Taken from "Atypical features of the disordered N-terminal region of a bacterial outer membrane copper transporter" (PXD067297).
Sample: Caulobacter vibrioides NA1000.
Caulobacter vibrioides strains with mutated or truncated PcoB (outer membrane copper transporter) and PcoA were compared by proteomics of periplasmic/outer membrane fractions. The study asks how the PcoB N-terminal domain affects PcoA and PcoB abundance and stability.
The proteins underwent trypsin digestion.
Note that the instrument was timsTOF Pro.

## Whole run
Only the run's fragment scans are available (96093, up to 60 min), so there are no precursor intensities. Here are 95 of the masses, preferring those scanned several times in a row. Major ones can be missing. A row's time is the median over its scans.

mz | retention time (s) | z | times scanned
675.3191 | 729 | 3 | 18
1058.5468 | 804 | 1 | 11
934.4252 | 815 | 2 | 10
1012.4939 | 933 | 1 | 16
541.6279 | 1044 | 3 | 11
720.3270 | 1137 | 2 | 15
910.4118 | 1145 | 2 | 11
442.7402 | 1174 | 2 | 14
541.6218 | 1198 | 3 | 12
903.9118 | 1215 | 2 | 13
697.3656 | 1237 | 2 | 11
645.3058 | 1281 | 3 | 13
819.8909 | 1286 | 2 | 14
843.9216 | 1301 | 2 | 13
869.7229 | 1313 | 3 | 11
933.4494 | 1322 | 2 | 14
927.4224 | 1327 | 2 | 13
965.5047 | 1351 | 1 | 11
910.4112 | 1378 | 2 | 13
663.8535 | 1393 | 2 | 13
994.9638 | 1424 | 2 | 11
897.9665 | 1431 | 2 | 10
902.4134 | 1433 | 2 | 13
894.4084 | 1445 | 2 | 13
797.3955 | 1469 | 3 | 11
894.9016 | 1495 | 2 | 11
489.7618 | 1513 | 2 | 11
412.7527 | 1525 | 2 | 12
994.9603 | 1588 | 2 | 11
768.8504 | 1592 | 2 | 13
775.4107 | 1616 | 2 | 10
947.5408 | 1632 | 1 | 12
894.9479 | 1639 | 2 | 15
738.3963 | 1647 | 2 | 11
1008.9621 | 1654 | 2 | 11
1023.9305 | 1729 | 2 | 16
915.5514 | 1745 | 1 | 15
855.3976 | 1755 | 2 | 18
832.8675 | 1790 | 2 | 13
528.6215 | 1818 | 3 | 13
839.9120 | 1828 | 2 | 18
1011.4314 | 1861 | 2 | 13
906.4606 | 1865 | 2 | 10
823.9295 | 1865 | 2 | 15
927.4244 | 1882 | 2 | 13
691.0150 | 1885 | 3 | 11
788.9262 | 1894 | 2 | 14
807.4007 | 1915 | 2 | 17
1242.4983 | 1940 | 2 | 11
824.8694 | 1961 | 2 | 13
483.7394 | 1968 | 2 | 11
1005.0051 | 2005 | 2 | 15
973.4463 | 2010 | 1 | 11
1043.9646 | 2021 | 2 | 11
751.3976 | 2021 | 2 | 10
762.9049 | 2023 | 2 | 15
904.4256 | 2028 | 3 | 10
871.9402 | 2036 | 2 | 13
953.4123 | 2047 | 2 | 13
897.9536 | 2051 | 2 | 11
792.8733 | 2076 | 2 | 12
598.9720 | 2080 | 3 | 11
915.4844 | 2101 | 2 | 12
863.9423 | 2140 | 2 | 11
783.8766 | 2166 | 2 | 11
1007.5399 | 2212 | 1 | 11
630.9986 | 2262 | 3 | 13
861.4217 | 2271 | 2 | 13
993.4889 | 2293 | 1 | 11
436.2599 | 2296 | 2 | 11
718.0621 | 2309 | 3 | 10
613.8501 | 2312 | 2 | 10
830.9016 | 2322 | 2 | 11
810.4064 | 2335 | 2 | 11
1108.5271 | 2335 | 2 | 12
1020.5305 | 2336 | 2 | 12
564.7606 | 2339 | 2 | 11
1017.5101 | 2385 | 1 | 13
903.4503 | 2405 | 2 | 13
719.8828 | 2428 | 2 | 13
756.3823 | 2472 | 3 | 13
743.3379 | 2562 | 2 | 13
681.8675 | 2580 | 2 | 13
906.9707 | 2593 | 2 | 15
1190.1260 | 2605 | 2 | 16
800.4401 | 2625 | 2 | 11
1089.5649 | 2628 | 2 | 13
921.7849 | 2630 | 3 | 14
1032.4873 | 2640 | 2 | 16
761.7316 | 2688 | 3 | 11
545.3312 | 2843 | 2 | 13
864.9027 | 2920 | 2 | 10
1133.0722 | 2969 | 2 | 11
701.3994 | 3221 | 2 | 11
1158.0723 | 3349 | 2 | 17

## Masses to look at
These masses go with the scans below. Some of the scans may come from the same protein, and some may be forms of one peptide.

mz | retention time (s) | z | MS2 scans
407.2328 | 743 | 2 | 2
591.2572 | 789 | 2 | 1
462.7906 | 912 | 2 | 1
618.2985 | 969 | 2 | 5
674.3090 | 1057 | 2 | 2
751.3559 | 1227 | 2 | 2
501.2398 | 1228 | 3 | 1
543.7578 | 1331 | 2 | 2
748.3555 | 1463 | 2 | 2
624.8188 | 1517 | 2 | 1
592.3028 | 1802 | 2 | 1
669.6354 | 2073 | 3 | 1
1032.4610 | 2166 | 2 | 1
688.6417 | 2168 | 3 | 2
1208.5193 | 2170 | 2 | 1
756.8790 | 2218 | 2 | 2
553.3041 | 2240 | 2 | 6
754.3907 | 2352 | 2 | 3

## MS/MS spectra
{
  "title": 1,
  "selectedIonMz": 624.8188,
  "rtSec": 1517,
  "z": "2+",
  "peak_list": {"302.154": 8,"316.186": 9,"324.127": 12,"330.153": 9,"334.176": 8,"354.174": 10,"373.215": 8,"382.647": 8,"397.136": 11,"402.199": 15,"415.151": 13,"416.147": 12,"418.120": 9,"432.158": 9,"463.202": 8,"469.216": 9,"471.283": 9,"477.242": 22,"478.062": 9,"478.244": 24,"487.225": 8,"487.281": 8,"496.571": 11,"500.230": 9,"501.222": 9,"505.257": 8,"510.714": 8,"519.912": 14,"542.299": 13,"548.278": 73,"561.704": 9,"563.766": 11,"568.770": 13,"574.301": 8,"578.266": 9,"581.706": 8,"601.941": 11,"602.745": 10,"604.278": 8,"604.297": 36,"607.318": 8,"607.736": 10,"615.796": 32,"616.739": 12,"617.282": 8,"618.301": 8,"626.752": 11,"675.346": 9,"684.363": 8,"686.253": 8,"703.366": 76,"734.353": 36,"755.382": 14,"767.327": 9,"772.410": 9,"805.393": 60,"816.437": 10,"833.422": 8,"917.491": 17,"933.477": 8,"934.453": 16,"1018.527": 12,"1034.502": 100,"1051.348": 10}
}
Matches:
1. TITGAAWASGSAR (confidence 99%)
Peak labels: 1034.502: y(11), 548.278: y(6), 805.393: y(8), 734.353: y(7), 477.242: y(5), 316.186: b(3), 772.410: b(8), 574.301: y(12)^2, 373.215: b(4)

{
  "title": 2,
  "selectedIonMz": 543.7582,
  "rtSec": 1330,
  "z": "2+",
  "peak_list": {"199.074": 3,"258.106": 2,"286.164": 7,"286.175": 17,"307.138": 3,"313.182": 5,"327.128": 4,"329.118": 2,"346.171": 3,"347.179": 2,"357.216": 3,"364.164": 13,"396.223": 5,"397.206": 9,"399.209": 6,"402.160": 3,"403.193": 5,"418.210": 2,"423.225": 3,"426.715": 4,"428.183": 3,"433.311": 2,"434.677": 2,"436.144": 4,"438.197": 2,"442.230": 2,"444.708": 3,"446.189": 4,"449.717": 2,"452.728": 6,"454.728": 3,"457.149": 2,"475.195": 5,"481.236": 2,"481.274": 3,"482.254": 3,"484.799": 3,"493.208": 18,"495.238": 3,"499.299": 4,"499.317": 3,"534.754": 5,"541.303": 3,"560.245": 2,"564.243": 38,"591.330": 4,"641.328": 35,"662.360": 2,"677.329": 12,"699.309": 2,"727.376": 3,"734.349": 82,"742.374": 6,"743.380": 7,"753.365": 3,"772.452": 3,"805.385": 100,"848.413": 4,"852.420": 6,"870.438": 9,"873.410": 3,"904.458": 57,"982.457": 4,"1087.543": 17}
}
Matches:
1. DTQTPFYSK (confidence 90%)
Peak labels: 641.328: y(5), 870.438: y(7), 397.206: y(3), 742.374: y(6), 852.420: y(7)-H2O, 534.754: precursor-H2O^2, 327.128: b(3)-H2O, 426.715: y(7)-H2O^2, 446.189: b(4), 428.183: b(4)-H2O, 199.074: b(2)-H2O

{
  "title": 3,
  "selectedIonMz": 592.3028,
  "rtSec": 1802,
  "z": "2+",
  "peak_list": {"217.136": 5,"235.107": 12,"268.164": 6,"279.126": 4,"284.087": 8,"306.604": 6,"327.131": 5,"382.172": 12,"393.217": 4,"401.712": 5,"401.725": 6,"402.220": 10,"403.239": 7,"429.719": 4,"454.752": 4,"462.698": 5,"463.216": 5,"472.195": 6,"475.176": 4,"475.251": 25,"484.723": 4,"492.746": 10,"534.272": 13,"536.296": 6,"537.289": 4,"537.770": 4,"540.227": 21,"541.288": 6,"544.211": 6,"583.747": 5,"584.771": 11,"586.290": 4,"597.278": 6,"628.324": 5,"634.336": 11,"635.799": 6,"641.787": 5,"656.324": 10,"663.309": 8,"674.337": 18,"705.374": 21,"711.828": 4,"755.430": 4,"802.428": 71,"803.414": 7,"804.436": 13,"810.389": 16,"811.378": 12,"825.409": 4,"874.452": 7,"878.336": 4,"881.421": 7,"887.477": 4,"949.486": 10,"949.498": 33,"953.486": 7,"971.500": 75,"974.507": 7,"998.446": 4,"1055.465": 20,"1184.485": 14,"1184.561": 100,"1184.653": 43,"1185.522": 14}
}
Matches:
1. AYFPATGSELK (confidence 90%)
Peak labels: 802.428: y(8), 949.498: y(9), 475.251: y(9)^2, 705.374: y(7), 235.107: b(2), 382.172: b(3), 634.336: y(6), 401.725: y(8)^2

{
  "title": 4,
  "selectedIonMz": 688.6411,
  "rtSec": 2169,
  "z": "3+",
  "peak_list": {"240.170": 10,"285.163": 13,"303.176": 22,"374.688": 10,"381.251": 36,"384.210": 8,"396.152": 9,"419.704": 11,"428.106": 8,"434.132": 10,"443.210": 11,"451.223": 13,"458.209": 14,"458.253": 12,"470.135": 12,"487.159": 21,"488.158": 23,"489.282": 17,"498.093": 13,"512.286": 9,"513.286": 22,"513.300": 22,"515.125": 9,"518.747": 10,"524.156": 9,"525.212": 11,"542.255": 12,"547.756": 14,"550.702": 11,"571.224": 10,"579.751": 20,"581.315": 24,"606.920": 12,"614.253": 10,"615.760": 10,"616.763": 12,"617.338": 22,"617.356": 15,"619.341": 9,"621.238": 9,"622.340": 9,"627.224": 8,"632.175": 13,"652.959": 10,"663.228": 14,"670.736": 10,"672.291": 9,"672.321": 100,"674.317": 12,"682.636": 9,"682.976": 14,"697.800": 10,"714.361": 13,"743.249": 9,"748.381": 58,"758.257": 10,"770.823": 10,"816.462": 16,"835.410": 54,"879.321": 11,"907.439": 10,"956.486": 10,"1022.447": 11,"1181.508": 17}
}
Matches:
1. [Carbamidomethyl]-PLLMC[Carbamidomethyl]PNC[Carbamidomethyl]DASMQSVQR (confidence 75%)
Peak labels: 672.321: b(5), 748.381: y(6), 835.410: y(7), 381.251: b(3), 617.338: y(5), 303.176: y(2), 487.159: int. PNC[Carbamidomethyl]D, 489.282: y(4), 1181.508: y(10), 682.976: precursor-NH3^3, 240.170: a(2), 434.132: int. C[Carbamidomethyl]DAS, 374.688: y(6)^2, 512.286: b(4), 682.636: precursor-H2O^3

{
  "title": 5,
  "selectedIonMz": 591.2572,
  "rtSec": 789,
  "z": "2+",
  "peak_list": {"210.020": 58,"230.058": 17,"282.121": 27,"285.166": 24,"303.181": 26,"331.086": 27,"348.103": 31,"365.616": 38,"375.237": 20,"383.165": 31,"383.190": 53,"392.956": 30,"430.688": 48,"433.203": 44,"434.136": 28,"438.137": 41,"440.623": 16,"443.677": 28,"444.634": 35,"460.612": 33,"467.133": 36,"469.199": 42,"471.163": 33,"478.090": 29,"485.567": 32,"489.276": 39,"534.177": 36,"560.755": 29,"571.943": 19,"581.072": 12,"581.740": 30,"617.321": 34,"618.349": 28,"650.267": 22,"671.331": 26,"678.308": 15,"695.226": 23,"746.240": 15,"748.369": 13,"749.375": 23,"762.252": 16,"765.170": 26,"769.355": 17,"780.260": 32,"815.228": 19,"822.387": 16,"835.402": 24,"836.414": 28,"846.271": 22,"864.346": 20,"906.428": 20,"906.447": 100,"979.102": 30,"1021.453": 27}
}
Matches:
1. C[Carbamidomethyl]DASMQSVQR (confidence 99%)
Peak labels: 906.447: y(8), 489.276: y(4), 617.321: y(5), 780.260: b(7), 434.136: b(4), 1021.453: y(9), 303.181: y(2), 835.402: y(7), 285.166: y(2)-H2O, 762.252: b(7)-H2O, 748.369: y(6)

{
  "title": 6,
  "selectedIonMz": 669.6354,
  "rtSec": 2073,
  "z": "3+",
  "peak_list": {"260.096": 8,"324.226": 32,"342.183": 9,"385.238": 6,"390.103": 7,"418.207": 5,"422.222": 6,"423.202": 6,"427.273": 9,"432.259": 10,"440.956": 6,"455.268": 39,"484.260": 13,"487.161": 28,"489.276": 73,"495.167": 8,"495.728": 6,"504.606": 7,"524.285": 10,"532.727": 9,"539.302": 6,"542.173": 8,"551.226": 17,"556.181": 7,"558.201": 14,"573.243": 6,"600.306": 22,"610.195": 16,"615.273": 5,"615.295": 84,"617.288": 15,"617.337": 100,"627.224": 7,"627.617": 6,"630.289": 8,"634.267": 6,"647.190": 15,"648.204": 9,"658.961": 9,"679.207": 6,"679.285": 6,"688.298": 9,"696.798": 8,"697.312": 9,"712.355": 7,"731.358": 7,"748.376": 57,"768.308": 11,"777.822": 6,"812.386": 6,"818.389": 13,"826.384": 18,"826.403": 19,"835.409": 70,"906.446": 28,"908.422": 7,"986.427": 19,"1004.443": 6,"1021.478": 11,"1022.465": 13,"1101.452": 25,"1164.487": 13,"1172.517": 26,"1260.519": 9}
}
Compared with scan 5, this peptide measures about 825.38 Da heavier. The peaks in common include that scan's y(4), y(6), y(7) and y(8).
Matches:
1. PLLMC[Carbamidomethyl]PNC[Carbamidomethyl]DASMQSVQR (confidence 99%)
Peak labels: 617.337: y(5), 615.295: b(5), 489.276: y(4), 835.409: y(7), 748.376: y(6), 455.268: b(4), 324.226: b(3), 487.161: int. PNC[Carbamidomethyl]D, 906.446: y(8), 1101.452: b(9), 600.306: y(5)-NH3, 826.403: b(7), 986.427: b(8), 558.201: int. PNC[Carbamidomethyl]DA, 818.389: y(7)-NH3, 1164.487: y(10)-NH3, 768.308: y(13)-NH3^2, 1021.478: y(9), 688.298: y(12)-NH3^2, 427.273: a(4), 696.798: y(12)^2, 731.358: y(6)-NH3, 712.355: b(6), 1004.443: y(9)-NH3, 418.207: y(7)^2

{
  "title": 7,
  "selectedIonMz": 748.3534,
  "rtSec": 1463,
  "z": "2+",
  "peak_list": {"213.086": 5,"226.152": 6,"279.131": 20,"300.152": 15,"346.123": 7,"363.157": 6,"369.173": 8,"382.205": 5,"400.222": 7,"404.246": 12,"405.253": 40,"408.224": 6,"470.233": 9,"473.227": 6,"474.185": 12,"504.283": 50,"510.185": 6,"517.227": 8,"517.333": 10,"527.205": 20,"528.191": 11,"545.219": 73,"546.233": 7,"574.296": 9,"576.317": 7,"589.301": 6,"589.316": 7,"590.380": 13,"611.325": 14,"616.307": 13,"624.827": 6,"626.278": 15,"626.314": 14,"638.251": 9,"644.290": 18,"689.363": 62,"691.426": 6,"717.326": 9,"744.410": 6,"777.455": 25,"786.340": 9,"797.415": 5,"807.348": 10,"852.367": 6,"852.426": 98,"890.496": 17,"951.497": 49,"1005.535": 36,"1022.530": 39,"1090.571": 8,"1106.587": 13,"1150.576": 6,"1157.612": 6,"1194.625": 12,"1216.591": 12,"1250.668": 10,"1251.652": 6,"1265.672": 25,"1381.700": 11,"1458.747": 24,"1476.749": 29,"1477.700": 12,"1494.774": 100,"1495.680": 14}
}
Matches:
1. DETQAVYGQPKPY (confidence 99%)
Peak labels: 852.426: y(7), 545.219: b(5), 689.363: y(6), 504.283: y(4), 951.497: y(8), 1022.530: y(9), 279.131: y(2), 527.205: b(5)-H2O, 644.290: b(6), 626.278: b(6)-H2O, 626.314: y(11)^2, 474.185: b(4), 528.191: b(5)-NH3, 807.348: b(7), 517.227: a(5), 400.222: int. TQAV, 346.123: b(3), 1150.576: y(10), 1251.652: y(11)

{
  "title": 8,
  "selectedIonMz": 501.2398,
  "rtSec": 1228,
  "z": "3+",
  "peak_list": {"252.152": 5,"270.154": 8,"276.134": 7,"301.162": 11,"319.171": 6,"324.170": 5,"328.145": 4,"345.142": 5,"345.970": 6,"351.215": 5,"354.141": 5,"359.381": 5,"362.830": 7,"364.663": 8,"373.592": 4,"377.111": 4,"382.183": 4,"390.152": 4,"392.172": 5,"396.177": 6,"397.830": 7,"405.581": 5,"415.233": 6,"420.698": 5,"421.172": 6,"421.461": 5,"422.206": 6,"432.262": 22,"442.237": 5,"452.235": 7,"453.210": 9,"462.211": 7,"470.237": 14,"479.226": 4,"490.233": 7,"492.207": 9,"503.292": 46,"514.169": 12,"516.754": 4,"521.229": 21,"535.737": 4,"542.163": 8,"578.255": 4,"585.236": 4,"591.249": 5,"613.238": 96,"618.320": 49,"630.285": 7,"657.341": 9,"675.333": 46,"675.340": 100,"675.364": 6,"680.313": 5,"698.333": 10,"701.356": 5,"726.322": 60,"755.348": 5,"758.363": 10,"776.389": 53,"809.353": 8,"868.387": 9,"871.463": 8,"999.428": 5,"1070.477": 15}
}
Matches:
1. VHSEC[Carbamidomethyl]LTGDALGSR (confidence 99%)
Peak labels: 675.340: y(7), 613.238: b(5), 726.322: b(6), 776.389: y(8), 618.320: y(6), 503.292: y(5), 432.262: y(4), 1070.477: b(10), 514.169: int. HSEC[Carbamidomethyl], 301.162: y(3)-H2O, 698.333: a(6), 453.210: b(4), 657.341: y(7)-H2O, 809.353: b(7)-H2O, 871.463: y(9)-H2O, 319.171: y(3), 415.233: y(4)-NH3, 345.142: int. TGDA, 999.428: b(9), 354.141: int. HSE, 324.170: b(3), 252.152: y(5)^2, 535.737: b(10)^2, 377.111: int. SEC[Carbamidomethyl]

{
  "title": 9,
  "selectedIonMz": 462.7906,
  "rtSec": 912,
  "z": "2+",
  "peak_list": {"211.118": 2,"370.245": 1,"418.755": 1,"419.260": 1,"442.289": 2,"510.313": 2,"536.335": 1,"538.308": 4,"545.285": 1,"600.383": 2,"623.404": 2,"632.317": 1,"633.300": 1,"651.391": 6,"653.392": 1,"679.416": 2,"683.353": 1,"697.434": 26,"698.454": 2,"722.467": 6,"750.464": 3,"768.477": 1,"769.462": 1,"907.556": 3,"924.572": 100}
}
Matches:
1. ARPGGVLVR (confidence 99%)
Peak labels: 924.572: precursor, 697.434: y(7), 651.391: b(7), 722.467: a(8), 538.308: b(6), 750.464: b(8), 211.118: b(2)-NH3, 510.313: a(6), 600.383: y(6), 418.755: y(8)-NH3^2, 370.245: y(3)-NH3

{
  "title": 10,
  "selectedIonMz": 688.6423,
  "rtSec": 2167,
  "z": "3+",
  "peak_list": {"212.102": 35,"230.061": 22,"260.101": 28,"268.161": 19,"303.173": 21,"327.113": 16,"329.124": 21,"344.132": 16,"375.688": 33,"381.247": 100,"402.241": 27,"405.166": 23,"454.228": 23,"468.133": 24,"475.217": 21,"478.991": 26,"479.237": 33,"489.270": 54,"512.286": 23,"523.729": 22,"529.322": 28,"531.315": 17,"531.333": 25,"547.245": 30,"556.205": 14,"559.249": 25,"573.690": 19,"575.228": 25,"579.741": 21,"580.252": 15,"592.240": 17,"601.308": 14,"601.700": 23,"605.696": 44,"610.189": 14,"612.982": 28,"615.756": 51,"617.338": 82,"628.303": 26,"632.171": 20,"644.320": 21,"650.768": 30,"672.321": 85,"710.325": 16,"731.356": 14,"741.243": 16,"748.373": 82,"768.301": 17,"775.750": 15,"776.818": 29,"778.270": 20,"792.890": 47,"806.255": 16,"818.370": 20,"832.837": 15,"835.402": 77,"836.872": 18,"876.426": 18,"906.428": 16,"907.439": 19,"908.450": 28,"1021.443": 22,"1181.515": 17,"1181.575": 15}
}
Against scan 6, the neutral mass is about 57.02 Da heavier. Shared peaks include that scan's y(4), y(5), y(6), y(7) and y(8). Moved by the same mass: that scan's b(3) to 381.247, b(4) to 512.286, b(5) to 672.321.
Matches:
1. [Carbamidomethyl]-PLLMC[Carbamidomethyl]PNC[Carbamidomethyl]DASMQSVQR (confidence 70%)
Peak labels: 381.247: b(3), 672.321: b(5), 617.338: y(5), 748.373: y(6), 835.402: y(7), 489.270: y(4), 776.818: y(13)^2, 402.241: y(3), 512.286: b(4), 644.320: a(5), 303.173: y(2), 818.370: y(7)-NH3, 268.161: b(2), 907.439: y(8) M+1, 1181.515: y(10), 768.301: y(13)-NH3^2, 906.428: y(8), 731.356: y(6)-NH3

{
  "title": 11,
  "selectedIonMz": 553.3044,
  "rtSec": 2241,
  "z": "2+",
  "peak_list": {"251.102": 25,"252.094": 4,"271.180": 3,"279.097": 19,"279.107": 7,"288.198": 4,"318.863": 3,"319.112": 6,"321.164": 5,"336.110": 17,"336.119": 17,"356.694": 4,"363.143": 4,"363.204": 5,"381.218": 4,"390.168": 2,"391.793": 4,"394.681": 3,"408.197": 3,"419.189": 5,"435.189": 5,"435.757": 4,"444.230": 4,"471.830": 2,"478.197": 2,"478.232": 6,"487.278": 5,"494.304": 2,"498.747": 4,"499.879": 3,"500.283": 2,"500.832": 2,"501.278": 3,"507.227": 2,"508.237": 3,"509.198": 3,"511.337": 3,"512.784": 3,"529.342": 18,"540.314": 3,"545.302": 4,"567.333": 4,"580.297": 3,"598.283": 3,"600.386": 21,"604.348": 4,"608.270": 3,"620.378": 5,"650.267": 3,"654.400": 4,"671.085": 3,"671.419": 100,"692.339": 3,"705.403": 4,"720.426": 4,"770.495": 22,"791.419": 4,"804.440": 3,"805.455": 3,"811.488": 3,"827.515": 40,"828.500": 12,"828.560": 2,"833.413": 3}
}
Matches:
1. DYGVAAQILR (confidence 99%)
Peak labels: 671.419: y(6), 827.515: y(8), 251.102: a(2), 770.495: y(7), 600.386: y(5), 279.097: b(2), 529.342: y(4), 336.119: b(3), 435.189: b(4), 487.278: y(9)-NH3^2, 654.400: y(6)-NH3, 288.198: y(2), 511.337: y(4)-H2O, 271.180: y(2)-NH3

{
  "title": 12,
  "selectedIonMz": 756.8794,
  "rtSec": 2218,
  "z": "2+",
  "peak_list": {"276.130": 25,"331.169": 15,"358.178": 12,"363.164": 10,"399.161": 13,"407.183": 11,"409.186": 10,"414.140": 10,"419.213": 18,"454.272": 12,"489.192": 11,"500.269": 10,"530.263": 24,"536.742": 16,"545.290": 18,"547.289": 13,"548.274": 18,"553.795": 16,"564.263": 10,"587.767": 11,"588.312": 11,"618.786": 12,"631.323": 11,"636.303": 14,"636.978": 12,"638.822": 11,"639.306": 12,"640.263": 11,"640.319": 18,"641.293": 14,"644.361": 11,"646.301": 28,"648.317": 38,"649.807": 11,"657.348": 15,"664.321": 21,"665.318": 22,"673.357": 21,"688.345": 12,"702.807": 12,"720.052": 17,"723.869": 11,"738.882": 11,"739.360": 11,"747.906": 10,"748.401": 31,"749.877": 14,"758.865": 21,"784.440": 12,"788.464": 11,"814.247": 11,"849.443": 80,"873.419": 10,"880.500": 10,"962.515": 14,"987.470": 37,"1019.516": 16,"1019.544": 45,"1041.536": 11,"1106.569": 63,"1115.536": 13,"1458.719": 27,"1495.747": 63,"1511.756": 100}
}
Matches:
1. FAGMSGLTSLNGTTR (confidence 99%)
Peak labels: 849.443: y(8), 1106.569: y(11), 1019.544: y(10), 748.401: y(7), 646.301: b(7)-H2O, 276.130: b(3), 530.263: y(5)-H2O, 664.321: b(7), 545.290: y(11)-NH3^2, 548.274: y(5), 553.795: y(11)^2, 962.515: y(9), 639.306: y(13)-NH3^2, 638.822: y(13)-H2O^2

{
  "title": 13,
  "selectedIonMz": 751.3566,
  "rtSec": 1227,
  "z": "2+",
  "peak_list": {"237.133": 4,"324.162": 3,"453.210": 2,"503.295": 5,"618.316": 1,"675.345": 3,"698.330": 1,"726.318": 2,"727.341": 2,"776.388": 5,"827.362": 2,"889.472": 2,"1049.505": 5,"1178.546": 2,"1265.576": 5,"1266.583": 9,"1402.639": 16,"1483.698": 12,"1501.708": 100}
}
The same neutral mass as scan 8, at another charge and at about the same time. The peaks in common include that scan's b(3), b(4), b(6), y(5), y(6), y(7) and y(8).
Matches:
1. VHSEC[Carbamidomethyl]LTGDALGSR (confidence 99%)
Peak labels: 1501.708: precursor, 1402.639: y(13), 1265.576: y(12), 503.295: y(5), 1049.505: y(10), 776.388: y(8), 237.133: b(2), 324.162: b(3), 675.345: y(7), 1178.546: y(11), 726.318: b(6), 827.362: b(7), 453.210: b(4), 889.472: y(9), 618.316: y(6), 698.330: a(6)

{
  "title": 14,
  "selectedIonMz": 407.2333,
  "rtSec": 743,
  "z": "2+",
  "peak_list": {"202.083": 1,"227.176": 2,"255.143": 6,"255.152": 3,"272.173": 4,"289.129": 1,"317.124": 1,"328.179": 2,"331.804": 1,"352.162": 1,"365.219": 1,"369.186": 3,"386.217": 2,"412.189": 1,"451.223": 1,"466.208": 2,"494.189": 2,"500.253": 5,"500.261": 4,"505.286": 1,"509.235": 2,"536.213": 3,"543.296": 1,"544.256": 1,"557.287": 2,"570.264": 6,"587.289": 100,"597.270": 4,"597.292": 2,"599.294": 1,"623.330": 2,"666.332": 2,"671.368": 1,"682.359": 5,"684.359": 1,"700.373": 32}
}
Matches:
1. LLSNNPR (confidence 99%)
Peak labels: 587.289: y(5), 700.373: y(6), 570.264: y(5)-NH3, 255.143: y(2)-NH3, 682.359: y(6)-H2O, 272.173: y(2), 500.261: y(4), 369.186: y(3)-NH3, 227.176: b(2), 386.217: y(3), 202.083: int. SN

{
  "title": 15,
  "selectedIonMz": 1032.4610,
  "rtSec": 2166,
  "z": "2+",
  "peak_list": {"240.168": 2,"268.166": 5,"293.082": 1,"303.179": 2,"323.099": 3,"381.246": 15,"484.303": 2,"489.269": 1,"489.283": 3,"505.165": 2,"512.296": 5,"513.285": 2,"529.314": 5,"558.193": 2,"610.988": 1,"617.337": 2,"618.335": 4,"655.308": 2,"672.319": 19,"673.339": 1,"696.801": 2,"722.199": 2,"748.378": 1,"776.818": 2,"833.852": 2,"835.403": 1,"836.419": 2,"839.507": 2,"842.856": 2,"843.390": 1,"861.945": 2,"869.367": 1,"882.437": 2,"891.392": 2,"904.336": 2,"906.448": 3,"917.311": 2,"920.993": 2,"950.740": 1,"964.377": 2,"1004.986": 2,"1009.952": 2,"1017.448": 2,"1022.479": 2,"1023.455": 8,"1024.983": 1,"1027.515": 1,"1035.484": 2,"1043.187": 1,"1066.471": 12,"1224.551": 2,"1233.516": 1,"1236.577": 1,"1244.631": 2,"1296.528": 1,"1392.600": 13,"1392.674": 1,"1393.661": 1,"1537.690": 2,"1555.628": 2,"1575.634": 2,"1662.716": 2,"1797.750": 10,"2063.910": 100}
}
Against scan 6, this peptide measures about 57.02 Da heavier. Shared peaks include scan 6's y(4), y(5), y(6), y(7), y(8) and y(12)^2. Moved by the same mass: that scan's b(3) to 381.246, b(4) to 512.296, b(5) to 672.319.
Matches:
1. [Carbamidomethyl]-PLLMC[Carbamidomethyl]PNC[Carbamidomethyl]DASMQSVQR (confidence 75%)
Peak labels: 2063.910: precursor, 672.319: b(5), 381.246: b(3), 1392.600: y(12), 1023.455: precursor-H2O^2, 268.166: b(2), 512.296: b(4), 489.283: y(4), 906.448: y(8), 303.179: y(2), 776.818: y(13)^2, 240.168: a(2), 696.801: y(12)^2, 617.337: y(5), 1575.634: b(13), 835.403: y(7), 748.378: y(6)

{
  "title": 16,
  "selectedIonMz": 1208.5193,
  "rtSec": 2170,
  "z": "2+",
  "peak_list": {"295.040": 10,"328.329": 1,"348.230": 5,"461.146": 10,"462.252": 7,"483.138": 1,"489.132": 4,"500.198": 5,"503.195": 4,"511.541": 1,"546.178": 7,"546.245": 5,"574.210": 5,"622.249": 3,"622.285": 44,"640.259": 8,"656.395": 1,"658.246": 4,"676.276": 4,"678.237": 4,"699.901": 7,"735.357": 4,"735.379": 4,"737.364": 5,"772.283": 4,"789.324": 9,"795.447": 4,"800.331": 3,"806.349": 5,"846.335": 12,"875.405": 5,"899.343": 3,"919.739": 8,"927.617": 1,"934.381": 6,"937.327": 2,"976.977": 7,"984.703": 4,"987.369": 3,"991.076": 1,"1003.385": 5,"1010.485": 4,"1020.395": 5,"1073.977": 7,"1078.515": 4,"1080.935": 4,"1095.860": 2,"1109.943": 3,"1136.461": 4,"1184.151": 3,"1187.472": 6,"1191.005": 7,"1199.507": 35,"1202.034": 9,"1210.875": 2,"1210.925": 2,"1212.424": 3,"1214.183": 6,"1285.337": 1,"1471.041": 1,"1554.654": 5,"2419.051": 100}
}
Matches:
1. INC[Carbamidomethyl]DATNGSSFDQAAELC[Carbamidomethyl]DSIK (confidence 90%)
Peak labels: 622.285: y(5), 1199.507: precursor-H2O^2, 846.335: b(8), 461.146: int. NC[Carbamidomethyl]DA, 789.324: b(7), 462.252: y(4), 1003.385: b(10)-NH3, 1020.395: b(10), 772.283: b(7)-NH3, 658.246: b(6)-NH3, 735.379: y(6), 503.195: b(4)

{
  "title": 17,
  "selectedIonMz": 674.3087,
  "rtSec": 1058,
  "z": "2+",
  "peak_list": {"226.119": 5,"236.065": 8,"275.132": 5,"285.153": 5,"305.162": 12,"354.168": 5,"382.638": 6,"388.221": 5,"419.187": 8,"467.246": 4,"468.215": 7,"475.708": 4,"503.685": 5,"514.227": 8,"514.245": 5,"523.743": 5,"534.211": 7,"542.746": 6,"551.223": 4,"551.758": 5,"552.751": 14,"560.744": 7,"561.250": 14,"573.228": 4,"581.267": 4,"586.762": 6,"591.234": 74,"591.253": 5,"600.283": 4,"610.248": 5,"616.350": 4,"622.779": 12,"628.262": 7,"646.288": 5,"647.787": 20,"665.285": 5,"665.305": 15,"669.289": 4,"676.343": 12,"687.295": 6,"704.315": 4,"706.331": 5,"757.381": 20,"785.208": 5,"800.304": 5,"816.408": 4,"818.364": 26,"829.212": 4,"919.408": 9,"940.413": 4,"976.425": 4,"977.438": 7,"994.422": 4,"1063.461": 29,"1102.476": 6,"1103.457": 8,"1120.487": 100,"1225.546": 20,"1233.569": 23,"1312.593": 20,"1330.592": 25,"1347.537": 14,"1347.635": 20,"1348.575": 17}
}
Matches:
1. NIGSGTNIGDDER (confidence 99%)
Peak labels: 1120.487: y(11), 591.234: y(5), 1063.461: y(10), 818.364: y(7), 1233.569: y(12), 757.381: b(8), 665.305: precursor-H2O^2, 919.408: y(8), 419.187: y(3), 1103.457: y(11)-NH3, 534.211: y(4), 560.744: y(11)^2, 1102.476: y(11)-H2O, 687.295: y(6)-NH3, 285.153: b(3), 573.228: y(5)-H2O, 976.425: y(9), 704.315: y(6)

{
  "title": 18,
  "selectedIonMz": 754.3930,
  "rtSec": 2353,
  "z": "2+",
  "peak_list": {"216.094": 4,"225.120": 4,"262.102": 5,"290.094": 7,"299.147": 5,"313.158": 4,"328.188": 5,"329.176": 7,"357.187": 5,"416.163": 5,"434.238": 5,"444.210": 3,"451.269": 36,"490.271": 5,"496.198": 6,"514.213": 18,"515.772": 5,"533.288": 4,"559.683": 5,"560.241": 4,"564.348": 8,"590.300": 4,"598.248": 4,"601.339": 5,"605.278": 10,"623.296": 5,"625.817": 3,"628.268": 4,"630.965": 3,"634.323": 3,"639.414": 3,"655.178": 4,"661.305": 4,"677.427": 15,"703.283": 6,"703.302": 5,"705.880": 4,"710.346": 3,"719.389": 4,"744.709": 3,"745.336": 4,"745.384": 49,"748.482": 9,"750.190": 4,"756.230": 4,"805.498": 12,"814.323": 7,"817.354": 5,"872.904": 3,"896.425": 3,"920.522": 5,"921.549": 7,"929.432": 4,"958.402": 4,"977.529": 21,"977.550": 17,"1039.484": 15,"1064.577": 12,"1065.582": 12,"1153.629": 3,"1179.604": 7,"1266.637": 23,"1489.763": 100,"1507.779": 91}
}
Matches:
1. QISDSGN[Deamidated]GALIYLR (confidence 99%)
Peak labels: 1507.779: precursor, 745.384: precursor-H2O^2, 451.269: y(3), 1266.637: y(12), 514.213: b(5)-NH3, 977.550: y(9), 677.427: y(5), 1065.582: y(10) M+1, 1064.577: y(10), 805.498: y(7), 748.482: y(6), 564.348: y(4), 1179.604: y(11), 814.323: b(9)-NH3, 329.176: b(3), 703.283: b(7), 920.522: y(8), 434.238: y(3)-NH3, 590.300: y(11)^2, 225.120: b(2)-NH3, 444.210: b(4)

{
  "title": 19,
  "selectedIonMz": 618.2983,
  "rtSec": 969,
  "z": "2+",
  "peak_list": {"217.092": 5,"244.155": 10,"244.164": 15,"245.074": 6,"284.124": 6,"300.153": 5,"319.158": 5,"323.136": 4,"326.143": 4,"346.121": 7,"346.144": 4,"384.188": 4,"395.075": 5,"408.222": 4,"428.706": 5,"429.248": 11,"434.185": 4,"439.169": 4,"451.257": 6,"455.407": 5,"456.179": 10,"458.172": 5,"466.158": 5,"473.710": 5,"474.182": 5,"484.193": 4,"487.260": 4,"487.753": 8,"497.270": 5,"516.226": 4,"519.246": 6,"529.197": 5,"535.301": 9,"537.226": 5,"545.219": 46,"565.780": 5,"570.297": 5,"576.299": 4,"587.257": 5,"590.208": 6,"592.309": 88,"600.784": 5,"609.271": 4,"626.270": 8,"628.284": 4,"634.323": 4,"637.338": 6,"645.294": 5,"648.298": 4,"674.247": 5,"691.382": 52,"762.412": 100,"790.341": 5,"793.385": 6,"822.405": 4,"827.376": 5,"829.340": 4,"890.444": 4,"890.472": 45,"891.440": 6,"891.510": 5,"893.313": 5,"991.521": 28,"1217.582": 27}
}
Relative to scan 7, this peptide measures about 260.11 Da lighter. The peaks in common include scan 7's b(3), b(4) and b(5). Shifted by that mass: that scan's y(6) to 429.248 (y(4) here), y(7) to 592.309 (y(5) here), y(8) to 691.382 (y(6) here), y(9) to 762.412 (y(7) here), y(10) to 890.472 (y(8) here).
Matches:
1. DETQAVYGQPK (confidence 99%)
Peak labels: 762.412: y(7), 592.309: y(5), 691.382: y(6), 545.219: b(5), 890.472: y(8), 991.521: y(9), 244.164: y(2), 429.248: y(4), 456.179: b(4)-H2O, 626.270: b(6)-H2O, 487.753: y(9)-NH3^2, 346.121: b(3), 245.074: b(2), 474.182: b(4), 487.260: y(9)-H2O^2

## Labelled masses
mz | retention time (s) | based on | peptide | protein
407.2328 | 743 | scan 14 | LLSNNPR | ribA
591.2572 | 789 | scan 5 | C[Carbamidomethyl]DASMQSVQR | Zn finger TFIIB-family transcription factor (A0A0H3CCI4)
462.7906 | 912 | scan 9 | ARPGGVLVR | ribA
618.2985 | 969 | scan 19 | DETQAVYGQPK | Zn finger TFIIB-family transcription factor (A0A0H3CCI4)
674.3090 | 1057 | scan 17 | NIGSGTNIGDDER | cpaL
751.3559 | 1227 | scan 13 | VHSEC[Carbamidomethyl]LTGDALGSR | ribA
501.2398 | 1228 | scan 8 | VHSEC[Carbamidomethyl]LTGDALGSR | ribA
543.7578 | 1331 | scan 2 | DTQTPFYSK | cpaL
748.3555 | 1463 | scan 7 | DETQAVYGQPKPY | Zn finger TFIIB-family transcription factor (A0A0H3CCI4)
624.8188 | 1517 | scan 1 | TITGAAWASGSAR | cpaL
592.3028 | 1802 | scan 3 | AYFPATGSELK | cpaL
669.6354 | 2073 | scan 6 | PLLMC[Carbamidomethyl]PNC[Carbamidomethyl]DASMQSVQR | Zn finger TFIIB-family transcription factor (A0A0H3CCI4)
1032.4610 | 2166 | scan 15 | [Carbamidomethyl]-PLLMC[Carbamidomethyl]PNC[Carbamidomethyl]DASMQSVQR (uncertain) | Zn finger TFIIB-family transcription factor (A0A0H3CCI4), if the peptide is right
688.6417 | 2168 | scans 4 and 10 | [Carbamidomethyl]-PLLMC[Carbamidomethyl]PNC[Carbamidomethyl]DASMQSVQR (uncertain) | Zn finger TFIIB-family transcription factor (A0A0H3CCI4), if the peptide is right
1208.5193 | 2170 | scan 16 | INC[Carbamidomethyl]DATNGSSFDQAAELC[Carbamidomethyl]DSIK | cpaL
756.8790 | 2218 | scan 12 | FAGMSGLTSLNGTTR | cpaL
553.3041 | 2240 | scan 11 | DYGVAAQILR | ribA
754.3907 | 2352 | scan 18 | QISDSGN[Deamidated]GALIYLR | ribA

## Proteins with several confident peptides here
- Scans 1, 2, 3, 12, 16 and 17: 6 peptides of TadG/vWA-family protein CpaL (cpaL, A0A0H3C404). These scans cover residues 188-196, 224-236, 335-349, 530-564 and 599-609 of its 626 residues.
- Scans 5, 6, 7 and 19: 4 peptides of Zn finger TFIIB-family transcription factor (CCNA_02595, A0A0H3CCI4). These scans cover residues 2-18 and 48-60 of its 106 residues. Scans 4, 10 and 15 may belong here too.
- Scans 8, 9, 11, 13, 14 and 18: 5 peptides of Multifunctional fusion protein (ribA, A0A0H3C6U2). These scans cover residues 130-138, 251-264, 278-291, 331-340 and 349-355 of its 400 residues.